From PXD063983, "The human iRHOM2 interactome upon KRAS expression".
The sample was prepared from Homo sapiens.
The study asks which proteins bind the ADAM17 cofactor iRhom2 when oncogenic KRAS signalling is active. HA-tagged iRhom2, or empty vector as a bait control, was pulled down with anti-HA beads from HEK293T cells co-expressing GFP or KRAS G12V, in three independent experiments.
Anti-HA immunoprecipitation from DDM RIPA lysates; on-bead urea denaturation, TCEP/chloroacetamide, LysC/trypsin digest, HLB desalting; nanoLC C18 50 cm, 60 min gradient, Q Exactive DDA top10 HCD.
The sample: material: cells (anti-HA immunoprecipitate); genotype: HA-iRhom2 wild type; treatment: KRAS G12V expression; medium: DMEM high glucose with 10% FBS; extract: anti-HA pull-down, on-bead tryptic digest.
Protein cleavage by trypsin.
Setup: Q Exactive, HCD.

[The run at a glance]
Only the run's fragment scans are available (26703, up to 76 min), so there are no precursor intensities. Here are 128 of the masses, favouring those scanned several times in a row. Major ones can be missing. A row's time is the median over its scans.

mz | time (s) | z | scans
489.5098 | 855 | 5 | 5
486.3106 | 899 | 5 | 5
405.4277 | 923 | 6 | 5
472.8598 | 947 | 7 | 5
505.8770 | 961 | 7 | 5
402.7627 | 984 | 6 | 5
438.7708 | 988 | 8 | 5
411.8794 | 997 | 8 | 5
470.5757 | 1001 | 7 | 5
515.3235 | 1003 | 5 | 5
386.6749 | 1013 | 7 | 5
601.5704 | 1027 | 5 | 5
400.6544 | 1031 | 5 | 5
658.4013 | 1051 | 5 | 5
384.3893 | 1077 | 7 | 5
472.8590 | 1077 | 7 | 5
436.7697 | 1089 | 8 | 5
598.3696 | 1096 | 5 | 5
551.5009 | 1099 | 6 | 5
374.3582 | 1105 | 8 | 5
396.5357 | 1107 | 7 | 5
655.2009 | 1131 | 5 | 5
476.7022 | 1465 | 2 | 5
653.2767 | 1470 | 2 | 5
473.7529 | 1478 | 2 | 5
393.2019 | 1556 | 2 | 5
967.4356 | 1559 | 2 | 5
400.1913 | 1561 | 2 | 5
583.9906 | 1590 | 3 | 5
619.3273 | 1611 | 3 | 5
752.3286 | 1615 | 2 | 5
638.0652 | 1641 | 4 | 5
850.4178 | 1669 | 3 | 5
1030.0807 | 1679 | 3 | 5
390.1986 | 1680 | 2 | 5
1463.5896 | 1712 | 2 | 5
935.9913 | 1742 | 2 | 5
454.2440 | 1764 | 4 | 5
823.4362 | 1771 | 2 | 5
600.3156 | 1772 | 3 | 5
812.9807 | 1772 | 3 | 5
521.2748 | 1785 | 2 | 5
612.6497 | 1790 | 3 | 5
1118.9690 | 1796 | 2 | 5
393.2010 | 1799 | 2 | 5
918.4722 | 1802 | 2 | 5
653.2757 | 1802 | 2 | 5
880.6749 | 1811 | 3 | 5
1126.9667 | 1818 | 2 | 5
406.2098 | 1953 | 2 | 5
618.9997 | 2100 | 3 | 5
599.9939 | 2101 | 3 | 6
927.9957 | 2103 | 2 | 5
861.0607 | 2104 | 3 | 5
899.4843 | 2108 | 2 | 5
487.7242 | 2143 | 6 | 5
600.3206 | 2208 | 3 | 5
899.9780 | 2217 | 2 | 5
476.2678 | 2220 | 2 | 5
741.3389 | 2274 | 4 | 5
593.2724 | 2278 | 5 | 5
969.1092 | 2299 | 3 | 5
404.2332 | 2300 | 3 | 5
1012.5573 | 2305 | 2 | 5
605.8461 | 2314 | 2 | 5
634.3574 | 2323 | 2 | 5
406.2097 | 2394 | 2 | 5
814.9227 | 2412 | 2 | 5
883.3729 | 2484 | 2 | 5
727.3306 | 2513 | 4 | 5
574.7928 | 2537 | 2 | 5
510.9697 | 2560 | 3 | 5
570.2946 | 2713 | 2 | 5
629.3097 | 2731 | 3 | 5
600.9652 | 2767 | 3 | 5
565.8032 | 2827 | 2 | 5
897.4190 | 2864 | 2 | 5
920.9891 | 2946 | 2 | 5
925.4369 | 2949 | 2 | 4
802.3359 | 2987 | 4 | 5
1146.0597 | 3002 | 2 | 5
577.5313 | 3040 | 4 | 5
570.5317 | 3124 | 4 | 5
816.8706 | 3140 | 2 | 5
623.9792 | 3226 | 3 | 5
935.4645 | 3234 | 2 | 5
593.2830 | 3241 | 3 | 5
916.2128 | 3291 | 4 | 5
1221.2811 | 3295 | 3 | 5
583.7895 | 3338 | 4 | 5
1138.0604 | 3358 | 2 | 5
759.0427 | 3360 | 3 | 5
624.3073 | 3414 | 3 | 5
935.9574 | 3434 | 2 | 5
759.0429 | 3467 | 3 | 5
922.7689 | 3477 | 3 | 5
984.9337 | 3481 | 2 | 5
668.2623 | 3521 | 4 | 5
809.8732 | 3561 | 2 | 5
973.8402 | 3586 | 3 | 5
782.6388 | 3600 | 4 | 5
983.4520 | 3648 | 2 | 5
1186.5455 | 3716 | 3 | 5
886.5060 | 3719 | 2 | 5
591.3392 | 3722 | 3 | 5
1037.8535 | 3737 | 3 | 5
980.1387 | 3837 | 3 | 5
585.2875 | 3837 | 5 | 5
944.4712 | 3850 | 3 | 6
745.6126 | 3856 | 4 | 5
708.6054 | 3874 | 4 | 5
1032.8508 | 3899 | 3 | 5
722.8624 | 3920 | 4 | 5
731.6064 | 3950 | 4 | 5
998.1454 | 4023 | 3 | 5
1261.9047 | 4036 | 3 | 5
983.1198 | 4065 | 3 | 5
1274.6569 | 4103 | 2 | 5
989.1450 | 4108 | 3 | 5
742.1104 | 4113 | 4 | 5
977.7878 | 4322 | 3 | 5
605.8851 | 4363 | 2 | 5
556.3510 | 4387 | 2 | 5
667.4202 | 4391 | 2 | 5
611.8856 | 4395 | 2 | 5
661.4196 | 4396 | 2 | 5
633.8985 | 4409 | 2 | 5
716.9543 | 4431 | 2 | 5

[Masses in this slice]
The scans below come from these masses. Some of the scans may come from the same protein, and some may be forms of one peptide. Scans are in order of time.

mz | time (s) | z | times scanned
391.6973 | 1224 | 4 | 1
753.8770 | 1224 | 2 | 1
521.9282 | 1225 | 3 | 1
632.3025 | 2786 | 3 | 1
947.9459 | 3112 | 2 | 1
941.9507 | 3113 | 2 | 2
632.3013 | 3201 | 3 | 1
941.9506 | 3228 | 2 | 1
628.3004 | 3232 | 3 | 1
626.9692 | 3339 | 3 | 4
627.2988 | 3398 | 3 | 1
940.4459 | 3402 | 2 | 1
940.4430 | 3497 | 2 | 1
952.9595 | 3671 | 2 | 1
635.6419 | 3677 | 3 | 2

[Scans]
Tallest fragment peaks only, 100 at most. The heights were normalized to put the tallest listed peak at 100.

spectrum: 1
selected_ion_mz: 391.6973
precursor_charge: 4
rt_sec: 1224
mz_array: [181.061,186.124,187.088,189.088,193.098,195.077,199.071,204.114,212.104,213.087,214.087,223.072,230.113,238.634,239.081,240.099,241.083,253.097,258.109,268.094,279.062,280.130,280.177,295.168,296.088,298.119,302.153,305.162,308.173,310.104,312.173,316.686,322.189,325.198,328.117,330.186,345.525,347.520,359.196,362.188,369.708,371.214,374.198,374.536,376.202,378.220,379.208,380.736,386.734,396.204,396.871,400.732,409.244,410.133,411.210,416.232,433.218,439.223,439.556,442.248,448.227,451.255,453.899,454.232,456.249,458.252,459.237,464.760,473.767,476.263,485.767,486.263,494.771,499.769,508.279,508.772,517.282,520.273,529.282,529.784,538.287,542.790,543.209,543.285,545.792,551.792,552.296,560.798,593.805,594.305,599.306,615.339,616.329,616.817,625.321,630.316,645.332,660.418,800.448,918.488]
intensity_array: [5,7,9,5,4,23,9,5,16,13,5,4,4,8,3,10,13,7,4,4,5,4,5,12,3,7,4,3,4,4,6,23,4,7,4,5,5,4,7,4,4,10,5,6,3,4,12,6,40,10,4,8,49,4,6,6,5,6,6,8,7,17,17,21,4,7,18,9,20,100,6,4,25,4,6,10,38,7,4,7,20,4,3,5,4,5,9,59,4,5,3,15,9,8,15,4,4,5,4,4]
Peak assignments: 230.113 internal QE-CO | 238.634 y4++ | 240.099 internal QE-H2O | 258.109 internal QE | 298.119 b2-NH3 | 302.153 internal PGF | 305.162 y2-NH3 | 308.173 y5-NH3++ | 316.686 y5++ | 322.189 y2 | 374.198 y9+++ | 374.536 y9+++ isotope | 379.208 y3 | 400.732 y6-NH3++ | 409.244 y6++ | 458.252 y4-H2O | 459.237 y4-NH3 | 464.760 y7-H2O++ | 473.767 y7++ | 476.263 y4 | 508.279 y8-H2O++ | 508.772 y8-NH3++ | 517.282 y8++ | 551.792 y9-H2O++ | 560.798 y9++ | 615.339 y5-NH3 | 625.321 y10++ | 800.448 y6-NH3
Candidates, best first:
#1 WQESSEK[Carbamidomethyl]RPGFR (confidence 75%)

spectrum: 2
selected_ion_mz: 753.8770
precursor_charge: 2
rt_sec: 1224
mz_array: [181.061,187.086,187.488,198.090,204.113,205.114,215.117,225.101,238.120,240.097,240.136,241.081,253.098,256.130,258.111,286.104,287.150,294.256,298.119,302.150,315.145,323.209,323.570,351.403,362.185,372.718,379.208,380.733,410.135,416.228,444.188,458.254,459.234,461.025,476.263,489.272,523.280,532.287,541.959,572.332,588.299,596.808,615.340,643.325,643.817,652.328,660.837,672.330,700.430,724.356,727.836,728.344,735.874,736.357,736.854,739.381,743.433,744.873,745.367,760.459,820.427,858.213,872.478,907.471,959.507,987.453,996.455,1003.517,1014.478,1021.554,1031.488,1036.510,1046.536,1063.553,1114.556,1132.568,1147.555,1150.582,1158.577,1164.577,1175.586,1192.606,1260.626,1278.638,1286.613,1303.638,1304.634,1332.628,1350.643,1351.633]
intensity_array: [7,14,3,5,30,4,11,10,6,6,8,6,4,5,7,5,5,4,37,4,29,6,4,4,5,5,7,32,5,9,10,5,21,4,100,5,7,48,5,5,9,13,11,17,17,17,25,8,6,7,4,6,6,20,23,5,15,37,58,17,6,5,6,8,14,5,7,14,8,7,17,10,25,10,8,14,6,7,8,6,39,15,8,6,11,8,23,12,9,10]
Peak assignments: 240.097 internal QE-H2O | 258.111 internal QE | 287.150 a2 | 298.119 b2-NH3 | 302.150 internal PGF | 315.145 b2 | 362.185 y3-NH3 | 379.208 y3 | 380.733 y6++ | 444.188 b3 | 458.254 y4-H2O | 459.234 y4-NH3 | 476.263 y4 | 523.280 y9-H2O++ | 532.287 y9++ | 588.299 y10-NH3++ | 596.808 y10++ | 615.340 y5-NH3 | 652.328 y11-NH3++ | 660.837 y11++ | 743.433 y6-NH3 | 744.873 prec-H2O++ | 745.367 prec-NH3++ | 760.459 y6 | 872.478 y7-NH3 | 959.507 y8-NH3 | 1031.488 b8 | 1046.536 y9-NH3 | 1175.586 y10-NH3 | 1192.606 y10 | 1303.638 y11-NH3 | 1304.634 a11 | 1332.628 b11
Candidates, best first:
#1 WQESSEKRPGFR (confidence 99%)

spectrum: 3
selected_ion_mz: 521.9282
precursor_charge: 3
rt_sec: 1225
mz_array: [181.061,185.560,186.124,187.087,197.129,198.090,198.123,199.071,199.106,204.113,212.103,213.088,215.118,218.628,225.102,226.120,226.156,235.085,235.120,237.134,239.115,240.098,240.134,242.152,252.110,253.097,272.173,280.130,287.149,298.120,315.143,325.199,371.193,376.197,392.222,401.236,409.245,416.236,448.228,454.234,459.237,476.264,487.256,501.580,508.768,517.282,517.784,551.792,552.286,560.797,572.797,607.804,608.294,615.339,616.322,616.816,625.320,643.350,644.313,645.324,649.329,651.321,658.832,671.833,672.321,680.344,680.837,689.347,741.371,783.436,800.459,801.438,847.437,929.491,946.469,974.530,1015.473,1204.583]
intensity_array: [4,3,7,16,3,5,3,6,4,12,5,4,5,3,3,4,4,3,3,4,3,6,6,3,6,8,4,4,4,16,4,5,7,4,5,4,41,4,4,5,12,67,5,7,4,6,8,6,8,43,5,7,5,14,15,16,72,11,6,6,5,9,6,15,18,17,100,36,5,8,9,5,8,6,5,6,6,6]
Compared with scan 2, the neutral mass is about 57.02 Da heavier. Shared peaks include that scan's b2 and y4. Shifted by that mass, divided by the ion's charge: that scan's y6++ to 409.245, y9++ to 560.797, y10++ to 625.320, y11++ to 689.347.
Peak assignments: 287.149 a2 | 298.120 b2-NH3 | 315.143 b2 | 409.245 y6++ | 459.237 y4-NH3 | 476.264 y4 | 508.768 y8-NH3++ | 517.282 y8++ | 517.784 y8++ isotope | 551.792 y9-H2O++ | 552.286 y9-NH3++ | 560.797 y9++ | 615.339 y5-NH3 | 625.320 y10++ | 680.344 y11-H2O++ | 680.837 y11-NH3++ | 689.347 y11++ | 800.459 y6-NH3 | 929.491 y7-NH3
Candidates, best first:
#1 WQESSEK[Carbamidomethyl]RPGFR (confidence 75%)

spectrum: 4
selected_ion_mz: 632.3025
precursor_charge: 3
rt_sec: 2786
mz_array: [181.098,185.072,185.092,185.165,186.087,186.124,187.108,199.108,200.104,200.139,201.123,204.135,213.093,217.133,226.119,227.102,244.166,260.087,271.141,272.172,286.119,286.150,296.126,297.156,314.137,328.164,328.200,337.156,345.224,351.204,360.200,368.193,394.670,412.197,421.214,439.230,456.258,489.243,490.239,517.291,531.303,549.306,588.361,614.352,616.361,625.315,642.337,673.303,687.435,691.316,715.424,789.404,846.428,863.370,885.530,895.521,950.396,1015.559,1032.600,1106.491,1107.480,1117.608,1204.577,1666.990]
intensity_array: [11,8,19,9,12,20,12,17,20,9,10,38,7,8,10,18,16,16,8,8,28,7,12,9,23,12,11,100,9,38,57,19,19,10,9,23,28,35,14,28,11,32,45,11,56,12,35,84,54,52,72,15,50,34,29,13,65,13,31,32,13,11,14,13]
Peak assignments: 186.087 internal GQ | 186.124 b2 | 187.108 internal VS | 200.104 internal AQ | 260.087 internal SGD | 271.141 internal AAQ | 286.150 y2-NH3 | 328.164 internal GAAQ | 328.200 b4 | 337.156 y5-H2O++ | 360.200 y3 | 394.670 y6-H2O++ | 439.230 b5-NH3 | 456.258 b5 | 489.243 y4 | 625.315 b6-NH3 | 642.337 b6 | 673.303 y5-H2O | 691.316 y5 | 789.404 b7 | 846.428 b8 | 863.370 y7 | 950.396 y8 | 1106.491 y10 | 1204.577 b12
Candidates, best first:
#1 KGAAQWFGVSGDW[Oxidation]EGQR (confidence 90%)

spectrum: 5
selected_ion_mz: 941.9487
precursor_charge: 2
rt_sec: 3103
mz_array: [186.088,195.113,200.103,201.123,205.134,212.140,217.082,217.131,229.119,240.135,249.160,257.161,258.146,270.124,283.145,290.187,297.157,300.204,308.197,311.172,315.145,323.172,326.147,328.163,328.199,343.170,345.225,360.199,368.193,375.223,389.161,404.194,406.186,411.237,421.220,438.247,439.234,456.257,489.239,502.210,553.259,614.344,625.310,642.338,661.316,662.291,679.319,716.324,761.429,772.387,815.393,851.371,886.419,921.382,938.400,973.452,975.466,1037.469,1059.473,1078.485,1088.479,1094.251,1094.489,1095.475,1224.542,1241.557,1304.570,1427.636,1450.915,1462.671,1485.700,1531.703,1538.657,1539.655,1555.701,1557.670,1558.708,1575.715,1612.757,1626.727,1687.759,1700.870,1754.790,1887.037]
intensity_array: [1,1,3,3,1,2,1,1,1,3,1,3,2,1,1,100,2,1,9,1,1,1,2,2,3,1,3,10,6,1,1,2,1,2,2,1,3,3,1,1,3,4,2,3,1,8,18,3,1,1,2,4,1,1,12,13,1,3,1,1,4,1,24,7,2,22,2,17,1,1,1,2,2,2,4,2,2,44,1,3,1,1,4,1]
Relative to scan 4, the neutral mass is about 12.00 Da lighter. Recurring here: that scan's b4, b5, b6, y3 and y4. Moved by the same mass: that scan's y5 to 679.319, y7 to 851.371, y8 to 938.400, y10 to 1094.489.
Peak assignments: 200.103 internal GAA | 240.135 b3-NH3 | 257.161 b3 | 300.204 a4 | 311.172 b4-NH3 | 328.163 internal GAAQ | 328.199 b4 | 343.170 y3-NH3 | 360.199 y3 | 438.247 b5-H2O | 439.234 b5-NH3 | 456.257 b5 | 489.239 y4 | 614.344 a6 | 625.310 b6-NH3 | 642.338 b6 | 662.291 y5-NH3 | 679.319 y5 | 772.387 b7-NH3 | 851.371 y7 | 938.400 y8 | 1037.469 y9 | 1094.489 y10 | 1224.542 y11-NH3 | 1241.557 y11 | 1427.636 y12 | 1538.657 y13-NH3 | 1539.655 y13-NH3 isotope | 1555.701 y13 | 1626.727 y14 | 1754.790 y16
Candidates, best first:
#1 KGAAQWFGVSGDW[Trp->Kynurenin]EGQR (confidence 90%)

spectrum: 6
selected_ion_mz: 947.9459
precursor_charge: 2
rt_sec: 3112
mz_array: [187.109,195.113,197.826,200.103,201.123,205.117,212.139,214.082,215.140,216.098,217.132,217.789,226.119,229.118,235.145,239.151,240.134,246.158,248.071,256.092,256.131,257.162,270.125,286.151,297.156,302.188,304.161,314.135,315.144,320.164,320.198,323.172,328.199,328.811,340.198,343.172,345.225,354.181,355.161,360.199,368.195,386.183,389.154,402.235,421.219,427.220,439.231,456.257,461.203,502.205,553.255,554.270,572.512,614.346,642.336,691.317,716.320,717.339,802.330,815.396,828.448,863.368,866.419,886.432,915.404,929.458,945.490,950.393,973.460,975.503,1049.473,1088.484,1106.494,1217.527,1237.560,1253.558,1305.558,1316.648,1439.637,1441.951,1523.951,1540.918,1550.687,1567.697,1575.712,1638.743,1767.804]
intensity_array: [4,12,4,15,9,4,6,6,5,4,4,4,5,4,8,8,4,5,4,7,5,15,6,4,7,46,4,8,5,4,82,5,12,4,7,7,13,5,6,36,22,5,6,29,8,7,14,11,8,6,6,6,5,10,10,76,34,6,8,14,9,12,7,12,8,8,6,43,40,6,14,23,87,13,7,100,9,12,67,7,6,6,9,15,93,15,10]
The same neutral mass as scan 4, at another charge, but 5 min later. Recurring here: scan 4's b4, b5, b6, y3, y5, y7, y8 and y10.
Peak assignments: 187.109 internal VS | 200.103 internal AQ | 239.151 b3-H2O | 240.134 b3-NH3 | 257.162 b3 | 286.151 y2-NH3 | 315.144 internal QW | 328.199 b4 | 343.172 y3-NH3 | 360.199 y3 | 386.183 internal AQW | 439.231 b5-NH3 | 456.257 b5 | 614.346 a6 | 642.336 b6 | 691.317 y5 | 863.368 y7 | 945.490 b9 | 950.393 y8 | 1049.473 y9 | 1088.484 y10-H2O | 1106.494 y10 | 1253.558 y11 | 1439.637 y12 | 1550.687 y13-NH3 | 1567.697 y13 | 1638.743 y14
Candidates, best first:
#1 KGAAQWFGVSGDW[Oxidation]EGQR (confidence 75%)

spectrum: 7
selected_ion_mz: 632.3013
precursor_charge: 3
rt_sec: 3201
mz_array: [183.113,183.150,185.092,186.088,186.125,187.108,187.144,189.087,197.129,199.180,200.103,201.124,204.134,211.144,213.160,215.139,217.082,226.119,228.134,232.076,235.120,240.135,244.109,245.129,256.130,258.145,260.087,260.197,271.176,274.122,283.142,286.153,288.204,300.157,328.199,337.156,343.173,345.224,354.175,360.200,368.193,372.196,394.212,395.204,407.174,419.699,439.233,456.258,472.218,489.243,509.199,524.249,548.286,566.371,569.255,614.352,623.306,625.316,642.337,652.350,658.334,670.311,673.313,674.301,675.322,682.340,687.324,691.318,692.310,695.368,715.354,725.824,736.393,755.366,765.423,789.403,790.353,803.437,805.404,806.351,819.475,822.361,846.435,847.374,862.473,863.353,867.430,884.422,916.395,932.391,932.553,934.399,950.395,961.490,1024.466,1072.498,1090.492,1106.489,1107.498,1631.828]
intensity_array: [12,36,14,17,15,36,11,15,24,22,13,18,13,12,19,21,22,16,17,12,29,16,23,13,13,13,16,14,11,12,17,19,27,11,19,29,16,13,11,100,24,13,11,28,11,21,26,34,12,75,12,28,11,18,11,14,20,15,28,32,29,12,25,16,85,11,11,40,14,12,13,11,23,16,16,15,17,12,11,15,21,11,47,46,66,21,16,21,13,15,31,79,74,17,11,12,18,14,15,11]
Peak assignments: none
Candidates, best first: unassigned

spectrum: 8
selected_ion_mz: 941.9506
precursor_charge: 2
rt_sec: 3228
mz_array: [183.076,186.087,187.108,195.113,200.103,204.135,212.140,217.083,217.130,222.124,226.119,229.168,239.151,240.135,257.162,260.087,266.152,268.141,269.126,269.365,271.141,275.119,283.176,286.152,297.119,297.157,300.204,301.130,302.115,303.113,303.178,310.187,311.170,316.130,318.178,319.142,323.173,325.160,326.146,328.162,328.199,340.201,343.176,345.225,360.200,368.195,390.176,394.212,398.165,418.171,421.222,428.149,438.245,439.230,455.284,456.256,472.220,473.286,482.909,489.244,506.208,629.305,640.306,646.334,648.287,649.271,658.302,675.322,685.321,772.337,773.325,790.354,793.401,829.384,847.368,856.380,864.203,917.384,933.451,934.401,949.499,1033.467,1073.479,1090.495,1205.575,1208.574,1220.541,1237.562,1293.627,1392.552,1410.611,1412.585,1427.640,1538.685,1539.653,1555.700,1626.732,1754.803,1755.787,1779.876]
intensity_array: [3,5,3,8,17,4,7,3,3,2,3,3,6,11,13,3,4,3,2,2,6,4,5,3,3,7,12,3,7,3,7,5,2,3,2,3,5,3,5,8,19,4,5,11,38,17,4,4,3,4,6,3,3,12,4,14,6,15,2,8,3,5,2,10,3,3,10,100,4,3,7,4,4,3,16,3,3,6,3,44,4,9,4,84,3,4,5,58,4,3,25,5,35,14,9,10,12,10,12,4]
Same precursor as scan 5, but 2 min later. A modification may sit on another residue here, which would move the fragments between the two sites. Recurring here: scan 5's b4, b5, y3, y4, y12, y13, y14 and y16.
Peak assignments: 186.087 internal GQ | 187.108 internal VS | 200.103 internal AQ | 229.168 a3 | 239.151 b3-H2O | 240.135 b3-NH3 | 257.162 b3 | 260.087 internal SGD | 271.141 internal AAQ | 286.152 y2-NH3 | 300.204 a4 | 302.115 internal DW | 303.178 y2 | 310.187 b4-H2O | 311.170 b4-NH3 | 316.130 internal WE | 319.142 internal QW[Trp->Kynurenin] | 328.162 internal GAAQ | 328.199 b4 | 343.176 y3-NH3 | 360.200 y3 | 390.176 internal AQW[Trp->Kynurenin] | 438.245 b5-H2O | 439.230 b5-NH3 | 456.256 b5 | 472.220 y4-NH3 | 489.244 y4 | 629.305 b6-NH3 | 646.334 b6 | 658.302 y5-NH3 | 675.322 y5 | 772.337 y6-H2O | 773.325 y6-NH3 | 790.354 y6 | 793.401 b7 | 847.368 y7 | 917.384 y8-NH3 | 934.401 y8 | 949.499 b9 | 1033.467 y9 | 1073.479 y10-NH3 | 1090.495 y10 | 1208.574 b12 | 1220.541 y11-NH3 | 1237.562 y11 | 1410.611 y12-NH3 | 1427.640 y12 | 1538.685 y13-NH3 | 1555.700 y13 | 1626.732 y14 | 1754.803 y16
Candidates, best first:
#1 KGAAQW[Trp->Kynurenin]FGVSGDWEGQR (confidence 90%)

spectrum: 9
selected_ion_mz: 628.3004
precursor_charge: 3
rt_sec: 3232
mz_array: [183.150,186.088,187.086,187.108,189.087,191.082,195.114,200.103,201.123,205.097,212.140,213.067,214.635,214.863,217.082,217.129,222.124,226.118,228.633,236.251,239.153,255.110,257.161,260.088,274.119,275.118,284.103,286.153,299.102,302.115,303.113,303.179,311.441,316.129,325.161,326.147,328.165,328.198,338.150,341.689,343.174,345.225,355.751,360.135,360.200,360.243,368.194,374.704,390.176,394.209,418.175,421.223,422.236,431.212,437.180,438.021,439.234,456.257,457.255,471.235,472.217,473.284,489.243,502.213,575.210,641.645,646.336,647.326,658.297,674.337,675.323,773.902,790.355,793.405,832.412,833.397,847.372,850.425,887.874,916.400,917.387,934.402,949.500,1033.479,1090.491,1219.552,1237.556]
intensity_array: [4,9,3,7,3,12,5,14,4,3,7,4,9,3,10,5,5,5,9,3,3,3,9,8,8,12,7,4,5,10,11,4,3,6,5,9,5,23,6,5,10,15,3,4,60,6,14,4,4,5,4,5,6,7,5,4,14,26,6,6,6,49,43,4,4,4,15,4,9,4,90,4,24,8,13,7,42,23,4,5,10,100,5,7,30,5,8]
Same neutral mass as scan 5, at another charge, but 2 min later. A modification may sit on another residue here, which would move the fragments between the two sites. The peaks in common include scan 5's b3, b4, b5, y3 and y4.
Peak assignments: 186.088 internal GQ | 187.108 internal VS | 200.103 internal AQ | 205.097 internal FG | 228.633 b5++ | 239.153 b3-H2O | 257.161 b3 | 260.088 internal SGD | 274.119 internal DW-CO | 286.153 y2-NH3 | 302.115 internal DW | 303.179 y2 | 316.129 internal WE | 328.165 internal GAAQ | 328.198 b4 | 338.150 internal W[Trp->Kynurenin]F | 343.174 y3-NH3 | 360.200 y3 | 390.176 internal AQW[Trp->Kynurenin] | 439.234 b5-NH3 | 456.257 b5 | 471.235 y4-H2O | 472.217 y4-NH3 | 489.243 y4 | 646.336 b6 | 658.297 y5-NH3 | 675.323 y5 | 790.355 y6 | 793.405 b7 | 832.412 b8-H2O | 833.397 b8-NH3 | 847.372 y7 | 850.425 b8 | 916.400 y8-H2O | 917.387 y8-NH3 | 934.402 y8 | 949.500 b9 | 1033.479 y9 | 1090.491 y10 | 1219.552 y11-H2O | 1237.556 y11
Candidates, best first:
#1 KGAAQW[Trp->Kynurenin]FGVSGDWEGQR (confidence 90%)

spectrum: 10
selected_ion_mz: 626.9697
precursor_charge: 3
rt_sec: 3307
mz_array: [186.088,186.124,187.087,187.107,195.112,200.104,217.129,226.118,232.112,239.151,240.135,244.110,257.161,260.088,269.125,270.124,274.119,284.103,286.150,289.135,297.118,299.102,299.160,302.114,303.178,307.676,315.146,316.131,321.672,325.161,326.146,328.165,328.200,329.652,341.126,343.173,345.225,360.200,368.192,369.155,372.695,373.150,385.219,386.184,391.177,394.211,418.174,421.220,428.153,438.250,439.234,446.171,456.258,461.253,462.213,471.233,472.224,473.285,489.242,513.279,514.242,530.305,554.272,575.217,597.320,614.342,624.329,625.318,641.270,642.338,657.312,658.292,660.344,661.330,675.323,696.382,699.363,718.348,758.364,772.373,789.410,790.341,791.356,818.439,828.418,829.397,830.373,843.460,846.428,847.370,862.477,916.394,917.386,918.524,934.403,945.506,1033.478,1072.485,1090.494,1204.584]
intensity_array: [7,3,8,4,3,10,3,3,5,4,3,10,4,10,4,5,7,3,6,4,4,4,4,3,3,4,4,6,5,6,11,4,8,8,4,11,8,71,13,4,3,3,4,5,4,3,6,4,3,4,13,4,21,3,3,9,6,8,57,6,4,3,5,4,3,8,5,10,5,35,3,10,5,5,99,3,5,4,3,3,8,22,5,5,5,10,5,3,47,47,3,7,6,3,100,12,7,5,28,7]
Against scan 9, the neutral mass is about 3.99 Da lighter. Shared peaks include scan 9's y2, y3, y4, y5, y7, y8, y9 and y10. Shifted by that mass: scan 9's b6 to 642.338, b7 to 789.410, b8 to 846.428.
Peak assignments: 186.088 internal GQ | 186.124 b2 | 187.107 internal VS | 200.104 internal AQ | 239.151 b3-H2O | 240.135 b3-NH3 | 257.161 b3 | 260.088 internal SGD | 274.119 internal DW-CO | 286.150 y2-NH3 | 302.114 internal DW | 303.178 y2 | 315.146 internal QW | 316.131 internal WE | 321.672 b6++ | 328.165 internal GAAQ | 328.200 b4 | 329.652 y5-NH3++ | 343.173 y3-NH3 | 360.200 y3 | 373.150 internal WEG | 386.184 internal AQW | 391.177 internal WFG | 438.250 b5-H2O | 439.234 b5-NH3 | 446.171 internal SGDW | 456.258 b5 | 462.213 internal QWF | 471.233 y4-H2O | 489.242 y4 | 614.342 a6 | 624.329 b6-H2O | 642.338 b6 | 657.312 y5-H2O | 658.292 y5-NH3 | 675.323 y5 | 772.373 b7-NH3 | 789.410 b7 | 828.418 b8-H2O | 829.397 b8-NH3 | 846.428 b8 | 847.370 y7 | 916.394 y8-H2O | 934.403 y8 | 1033.478 y9 | 1072.485 y10-H2O | 1090.494 y10 | 1204.584 b12
Candidates, best first:
#1 KGAAQWFGVSGDWEGQR (confidence 99%)

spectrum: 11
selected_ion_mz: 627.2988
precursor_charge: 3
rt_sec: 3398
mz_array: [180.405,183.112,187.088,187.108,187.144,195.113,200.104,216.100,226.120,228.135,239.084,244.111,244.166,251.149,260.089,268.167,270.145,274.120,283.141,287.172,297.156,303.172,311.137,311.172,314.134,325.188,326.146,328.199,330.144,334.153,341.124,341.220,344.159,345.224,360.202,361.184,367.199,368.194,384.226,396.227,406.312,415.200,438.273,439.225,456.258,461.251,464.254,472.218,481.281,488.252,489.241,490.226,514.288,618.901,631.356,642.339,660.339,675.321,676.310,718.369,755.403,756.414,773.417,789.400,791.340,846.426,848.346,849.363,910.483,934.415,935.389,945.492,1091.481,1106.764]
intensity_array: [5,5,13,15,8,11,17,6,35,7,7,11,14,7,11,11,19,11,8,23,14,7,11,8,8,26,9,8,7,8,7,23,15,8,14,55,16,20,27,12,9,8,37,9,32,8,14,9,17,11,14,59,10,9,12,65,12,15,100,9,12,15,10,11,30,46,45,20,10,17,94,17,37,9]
Compared with scan 10, this peptide measures about 0.99 Da heavier. Recurring here: that scan's b4, b5, b6, b7 and b8. Moved by the same mass: scan 10's y3 to 361.184, y4 to 490.226, y5 to 676.310, y7 to 848.346, y8 to 935.389.
Peak assignments: 187.108 internal VS | 200.104 internal AQ | 260.089 internal SGD | 311.172 b4-NH3 | 328.199 b4 | 330.144 y5-NH3++ | 344.159 y3-NH3 | 361.184 y3 | 415.200 b8-NH3++ | 439.225 b5-NH3 | 456.258 b5 | 464.254 b9-H2O++ | 472.218 y4-H2O | 490.226 y4 | 642.339 b6 | 676.310 y5 | 789.400 b7 | 791.340 y6 | 846.426 b8 | 848.346 y7 | 935.389 y8 | 945.492 b9 | 1091.481 y10
Candidates, best first:
#1 KGAAQWFGVSGDWEGQ[Deamidated]R (confidence 95%)

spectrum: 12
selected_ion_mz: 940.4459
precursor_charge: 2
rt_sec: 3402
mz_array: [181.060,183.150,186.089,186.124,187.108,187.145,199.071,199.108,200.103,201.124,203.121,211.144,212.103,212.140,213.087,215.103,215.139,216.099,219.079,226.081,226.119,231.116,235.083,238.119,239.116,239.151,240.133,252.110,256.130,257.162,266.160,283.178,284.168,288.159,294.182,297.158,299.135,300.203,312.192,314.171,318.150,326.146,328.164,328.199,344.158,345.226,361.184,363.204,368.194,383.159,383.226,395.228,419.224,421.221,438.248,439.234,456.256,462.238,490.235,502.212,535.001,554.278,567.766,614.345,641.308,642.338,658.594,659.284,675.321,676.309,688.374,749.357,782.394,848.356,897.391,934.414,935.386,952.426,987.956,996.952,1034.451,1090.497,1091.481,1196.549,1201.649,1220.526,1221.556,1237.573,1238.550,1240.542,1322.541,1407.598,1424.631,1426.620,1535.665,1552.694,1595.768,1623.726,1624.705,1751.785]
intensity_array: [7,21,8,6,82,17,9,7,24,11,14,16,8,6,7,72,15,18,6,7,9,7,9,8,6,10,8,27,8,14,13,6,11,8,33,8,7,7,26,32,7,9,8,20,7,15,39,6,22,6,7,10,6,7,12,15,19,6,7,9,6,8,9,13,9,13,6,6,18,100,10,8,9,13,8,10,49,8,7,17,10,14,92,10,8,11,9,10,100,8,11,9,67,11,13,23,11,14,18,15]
The same neutral mass as scan 11, in a different charge state and at about the same time. Recurring here: scan 11's b4, b5, b6, y3, y5, y7, y8 and y10.
Peak assignments: 186.124 b2 | 187.108 internal VS | 200.103 internal AQ | 239.151 b3-H2O | 240.133 b3-NH3 | 257.162 b3 | 300.203 a4 | 328.164 internal GAAQ | 328.199 b4 | 344.158 y3-NH3 | 361.184 y3 | 438.248 b5-H2O | 439.234 b5-NH3 | 456.256 b5 | 614.345 a6 | 642.338 b6 | 659.284 y5-NH3 | 676.309 y5 | 848.356 y7 | 935.386 y8 | 1034.451 y9 | 1091.481 y10 | 1220.526 y11-H2O | 1238.550 y11 | 1407.598 y12-NH3 | 1424.631 y12 | 1535.665 y13-NH3 | 1552.694 y13 | 1623.726 y14 | 1751.785 y16
Candidates, best first:
#1 KGAAQWFGVSGDWEGQ[Deamidated]R (confidence 95%)

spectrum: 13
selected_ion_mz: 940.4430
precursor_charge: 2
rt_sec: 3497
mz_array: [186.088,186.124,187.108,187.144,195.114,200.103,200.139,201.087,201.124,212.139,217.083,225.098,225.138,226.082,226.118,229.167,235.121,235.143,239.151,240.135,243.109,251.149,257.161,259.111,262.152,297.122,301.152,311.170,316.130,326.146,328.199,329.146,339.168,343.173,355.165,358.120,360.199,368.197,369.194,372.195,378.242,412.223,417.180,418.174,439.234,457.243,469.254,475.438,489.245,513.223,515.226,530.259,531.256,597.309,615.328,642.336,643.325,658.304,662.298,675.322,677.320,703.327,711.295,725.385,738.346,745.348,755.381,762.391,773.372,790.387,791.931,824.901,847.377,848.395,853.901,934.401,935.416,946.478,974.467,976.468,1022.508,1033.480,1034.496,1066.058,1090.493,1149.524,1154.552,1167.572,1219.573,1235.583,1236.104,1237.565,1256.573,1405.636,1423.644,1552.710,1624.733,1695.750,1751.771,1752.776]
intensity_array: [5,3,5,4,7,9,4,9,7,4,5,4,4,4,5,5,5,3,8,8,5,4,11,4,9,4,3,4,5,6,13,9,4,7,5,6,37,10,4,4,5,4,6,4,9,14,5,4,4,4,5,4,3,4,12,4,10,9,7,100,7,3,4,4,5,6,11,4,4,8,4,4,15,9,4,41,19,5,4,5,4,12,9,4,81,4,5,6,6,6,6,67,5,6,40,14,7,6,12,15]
The same precursor as scan 12, but 2 min later. A modification may sit on another residue here, which would move the fragments between the two sites. Recurring here: scan 12's b2, b3, b4, y13 and y16.
Peak assignments: 186.088 internal GQ | 186.124 b2 | 187.108 internal VS | 200.103 internal GAA | 201.087 internal AQ[Deamidated] | 229.167 a3 | 239.151 b3-H2O | 240.135 b3-NH3 | 257.161 b3 | 301.152 internal GVSG | 311.170 b4-NH3 | 316.130 internal Q[Deamidated]W | 328.199 b4 | 329.146 internal GAAQ[Deamidated] | 343.173 y3-NH3 | 360.199 y3 | 439.234 b5-H2O | 457.243 b5 | 489.245 y4 | 615.328 a6 | 643.325 b6 | 658.304 y5-NH3 | 675.322 y5 | 703.327 y12-H2O++ | 762.391 a7 | 773.372 b7-NH3 | 790.387 b7 | 847.377 y7 | 934.401 y8 | 946.478 b9 | 1033.480 y9 | 1090.493 y10 | 1219.573 y11-H2O | 1237.565 y11 | 1405.636 y12-H2O | 1423.644 y12 | 1552.710 y13 | 1751.771 y16 | 1752.776 y16 isotope
Candidates, best first:
#1 KGAAQ[Deamidated]WFGVSGDWEGQR (confidence 99%)

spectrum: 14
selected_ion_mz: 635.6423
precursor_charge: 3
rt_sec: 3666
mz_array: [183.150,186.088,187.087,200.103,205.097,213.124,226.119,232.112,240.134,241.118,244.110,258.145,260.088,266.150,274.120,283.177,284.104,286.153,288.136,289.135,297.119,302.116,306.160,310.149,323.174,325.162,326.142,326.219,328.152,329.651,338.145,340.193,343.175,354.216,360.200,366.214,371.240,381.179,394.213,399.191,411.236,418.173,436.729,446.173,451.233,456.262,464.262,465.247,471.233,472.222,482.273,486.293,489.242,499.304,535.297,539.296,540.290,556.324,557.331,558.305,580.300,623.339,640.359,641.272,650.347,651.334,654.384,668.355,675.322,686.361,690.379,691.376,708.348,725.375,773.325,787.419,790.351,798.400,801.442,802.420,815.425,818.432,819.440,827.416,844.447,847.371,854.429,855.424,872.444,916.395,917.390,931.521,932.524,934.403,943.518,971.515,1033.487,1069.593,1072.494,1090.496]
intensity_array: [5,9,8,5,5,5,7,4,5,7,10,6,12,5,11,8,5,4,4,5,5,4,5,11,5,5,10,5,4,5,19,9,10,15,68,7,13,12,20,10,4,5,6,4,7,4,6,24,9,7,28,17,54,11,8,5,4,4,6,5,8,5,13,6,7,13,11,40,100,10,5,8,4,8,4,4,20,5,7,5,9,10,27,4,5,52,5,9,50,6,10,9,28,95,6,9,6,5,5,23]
Relative to scan 10, the neutral mass is about 26.02 Da heavier. Shared peaks include that scan's y3, y4, y5, y7, y8 and y10. Moved by the same mass: that scan's b3 to 283.177, b4 to 354.216, b5 to 482.273, b6 to 668.355, b7 to 815.425.
Peak assignments: 186.088 internal GQ | 200.103 internal AQ | 205.097 internal FG | 260.088 internal SGD | 266.150 b3-NH3 | 274.120 internal DW-CO | 283.177 b3 | 286.153 y2-NH3 | 302.116 internal DW | 326.219 a4 | 329.651 y5-NH3++ | 343.175 y3-NH3 | 354.216 b4 | 360.200 y3 | 436.729 b8++ | 464.262 b5-H2O | 465.247 b5-NH3 | 471.233 y4-H2O | 472.222 y4-NH3 | 482.273 b5 | 489.242 y4 | 640.359 a6 | 650.347 b6-H2O | 651.334 b6-NH3 | 668.355 b6 | 675.322 y5 | 773.325 y6-NH3 | 790.351 y6 | 798.400 b7-NH3 | 815.425 b7 | 844.447 a8 | 847.371 y7 | 854.429 b8-H2O | 855.424 b8-NH3 | 872.444 b8 | 916.395 y8-H2O | 934.403 y8 | 943.518 a9 | 971.515 b9 | 1072.494 y10-H2O | 1090.496 y10
Candidates, best first:
#1 [Delta:H(2)C(2)]-KGAAQWFGVSGDWEGQR (confidence 85%)

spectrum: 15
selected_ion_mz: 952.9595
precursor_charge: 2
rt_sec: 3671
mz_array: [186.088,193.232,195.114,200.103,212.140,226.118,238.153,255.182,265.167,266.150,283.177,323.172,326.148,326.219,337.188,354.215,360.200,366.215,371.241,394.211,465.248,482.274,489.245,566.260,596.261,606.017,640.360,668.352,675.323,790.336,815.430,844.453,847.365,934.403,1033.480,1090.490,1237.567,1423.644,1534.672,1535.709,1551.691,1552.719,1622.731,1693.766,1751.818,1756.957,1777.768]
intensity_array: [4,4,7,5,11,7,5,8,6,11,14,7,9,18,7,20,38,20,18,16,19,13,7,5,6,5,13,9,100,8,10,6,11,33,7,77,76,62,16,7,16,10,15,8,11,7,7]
The same neutral mass as scan 14, in a different charge state and at about the same time. Recurring here: that scan's b7, y3, y4, y5, y6, y7, y8 and y10.
Peak assignments: 186.088 internal GQ | 195.114 b2-NH3 | 200.103 internal AQ | 212.140 b2 | 255.182 a3 | 265.167 b3-H2O | 266.150 b3-NH3 | 283.177 b3 | 326.219 a4 | 337.188 b4-NH3 | 354.215 b4 | 360.200 y3 | 465.248 b5-NH3 | 482.274 b5 | 489.245 y4 | 640.360 a6 | 668.352 b6 | 675.323 y5 | 790.336 y6 | 815.430 b7 | 847.365 y7 | 934.403 y8 | 1033.480 y9 | 1090.490 y10 | 1237.567 y11 | 1423.644 y12 | 1534.672 y13-NH3 | 1551.691 y13 | 1622.731 y14 | 1693.766 y15
Candidates, best first:
#1 [Delta:H(2)C(2)]-KGAAQWFGVSGDWEGQR (confidence 90%)

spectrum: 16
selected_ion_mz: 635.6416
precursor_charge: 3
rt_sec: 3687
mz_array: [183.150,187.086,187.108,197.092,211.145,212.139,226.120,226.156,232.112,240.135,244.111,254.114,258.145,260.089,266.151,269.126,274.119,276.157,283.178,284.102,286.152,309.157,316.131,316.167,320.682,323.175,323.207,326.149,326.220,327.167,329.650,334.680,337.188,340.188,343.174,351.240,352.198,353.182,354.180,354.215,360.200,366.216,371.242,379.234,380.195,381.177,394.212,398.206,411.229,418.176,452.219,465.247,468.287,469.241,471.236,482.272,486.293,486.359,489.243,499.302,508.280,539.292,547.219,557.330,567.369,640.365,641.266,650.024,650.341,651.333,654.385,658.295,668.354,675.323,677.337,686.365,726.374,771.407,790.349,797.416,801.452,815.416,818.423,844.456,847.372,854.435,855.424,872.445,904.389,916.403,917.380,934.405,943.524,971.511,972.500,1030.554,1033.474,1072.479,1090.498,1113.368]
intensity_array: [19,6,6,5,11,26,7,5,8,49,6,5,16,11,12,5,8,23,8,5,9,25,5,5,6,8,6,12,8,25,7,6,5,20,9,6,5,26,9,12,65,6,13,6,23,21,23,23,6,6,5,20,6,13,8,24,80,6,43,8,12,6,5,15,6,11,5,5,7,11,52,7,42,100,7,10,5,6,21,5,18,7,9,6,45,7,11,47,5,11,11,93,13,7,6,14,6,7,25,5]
Same neutral mass as scan 15, at another charge and at about the same time. Recurring here: scan 15's y3, y4, y5, y6, y7, y8, y9 and y10.
Peak assignments: 187.108 internal VS | 212.139 b2 | 260.089 internal SGD | 266.151 b3-NH3 | 283.178 b3 | 286.152 y2-NH3 | 316.131 internal WE | 326.220 a4 | 329.650 y5-NH3++ | 334.680 b6++ | 337.188 b4-NH3 | 343.174 y3-NH3 | 354.215 b4 | 360.200 y3 | 465.247 b5-NH3 | 471.236 y4-H2O | 482.272 b5 | 489.243 y4 | 650.341 b6-H2O | 651.333 b6-NH3 | 658.295 y5-NH3 | 668.354 b6 | 675.323 y5 | 790.349 y6 | 797.416 b7-H2O | 815.416 b7 | 847.372 y7 | 854.435 b8-H2O | 855.424 b8-NH3 | 872.445 b8 | 917.380 y8-NH3 | 934.405 y8 | 943.524 a9 | 971.511 b9 | 1033.474 y9 | 1072.479 y10-H2O | 1090.498 y10
Candidates, best first:
#1 [Delta:H(2)C(2)]-KGAAQWFGVSGDWEGQR (confidence 85%)

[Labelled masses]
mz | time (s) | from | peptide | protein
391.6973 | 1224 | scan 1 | WQESSEK[Carbamidomethyl]RPGFR (uncertain) | RHBDF2, if the peptide is right
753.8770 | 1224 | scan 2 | WQESSEKRPGFR | RHBDF2
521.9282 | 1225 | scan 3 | WQESSEK[Carbamidomethyl]RPGFR (uncertain) | RHBDF2, if the peptide is right
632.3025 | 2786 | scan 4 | KGAAQWFGVSGDW[Oxidation]EGQR | RHBDF2
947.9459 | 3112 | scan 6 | KGAAQWFGVSGDW[Oxidation]EGQR (uncertain) | RHBDF2, if the peptide is right
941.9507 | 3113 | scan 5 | KGAAQWFGVSGDW[Trp->Kynurenin]EGQR | RHBDF2
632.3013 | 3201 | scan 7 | not assigned | -
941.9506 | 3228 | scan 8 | KGAAQW[Trp->Kynurenin]FGVSGDWEGQR | RHBDF2
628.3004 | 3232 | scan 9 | KGAAQW[Trp->Kynurenin]FGVSGDWEGQR | RHBDF2
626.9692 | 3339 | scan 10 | KGAAQWFGVSGDWEGQR | RHBDF2
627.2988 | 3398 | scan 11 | KGAAQWFGVSGDWEGQ[Deamidated]R | RHBDF2
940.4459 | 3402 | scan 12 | KGAAQWFGVSGDWEGQ[Deamidated]R | RHBDF2
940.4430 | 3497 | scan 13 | KGAAQ[Deamidated]WFGVSGDWEGQR | RHBDF2
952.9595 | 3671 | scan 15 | [Delta:H(2)C(2)]-KGAAQWFGVSGDWEGQR | RHBDF2
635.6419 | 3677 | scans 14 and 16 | [Delta:H(2)C(2)]-KGAAQWFGVSGDWEGQR | RHBDF2

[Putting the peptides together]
- Scans 2, 4, 5, 8, 9, 10, 11, 12, 13, 14, 15 and 16: 2 peptides of Inactive rhomboid protein 2 (RHBDF2, Q6PJF5). These scans cover residues 98-109 and 120-136 of its 856 residues. Scans 1, 3 and 6 may belong here too.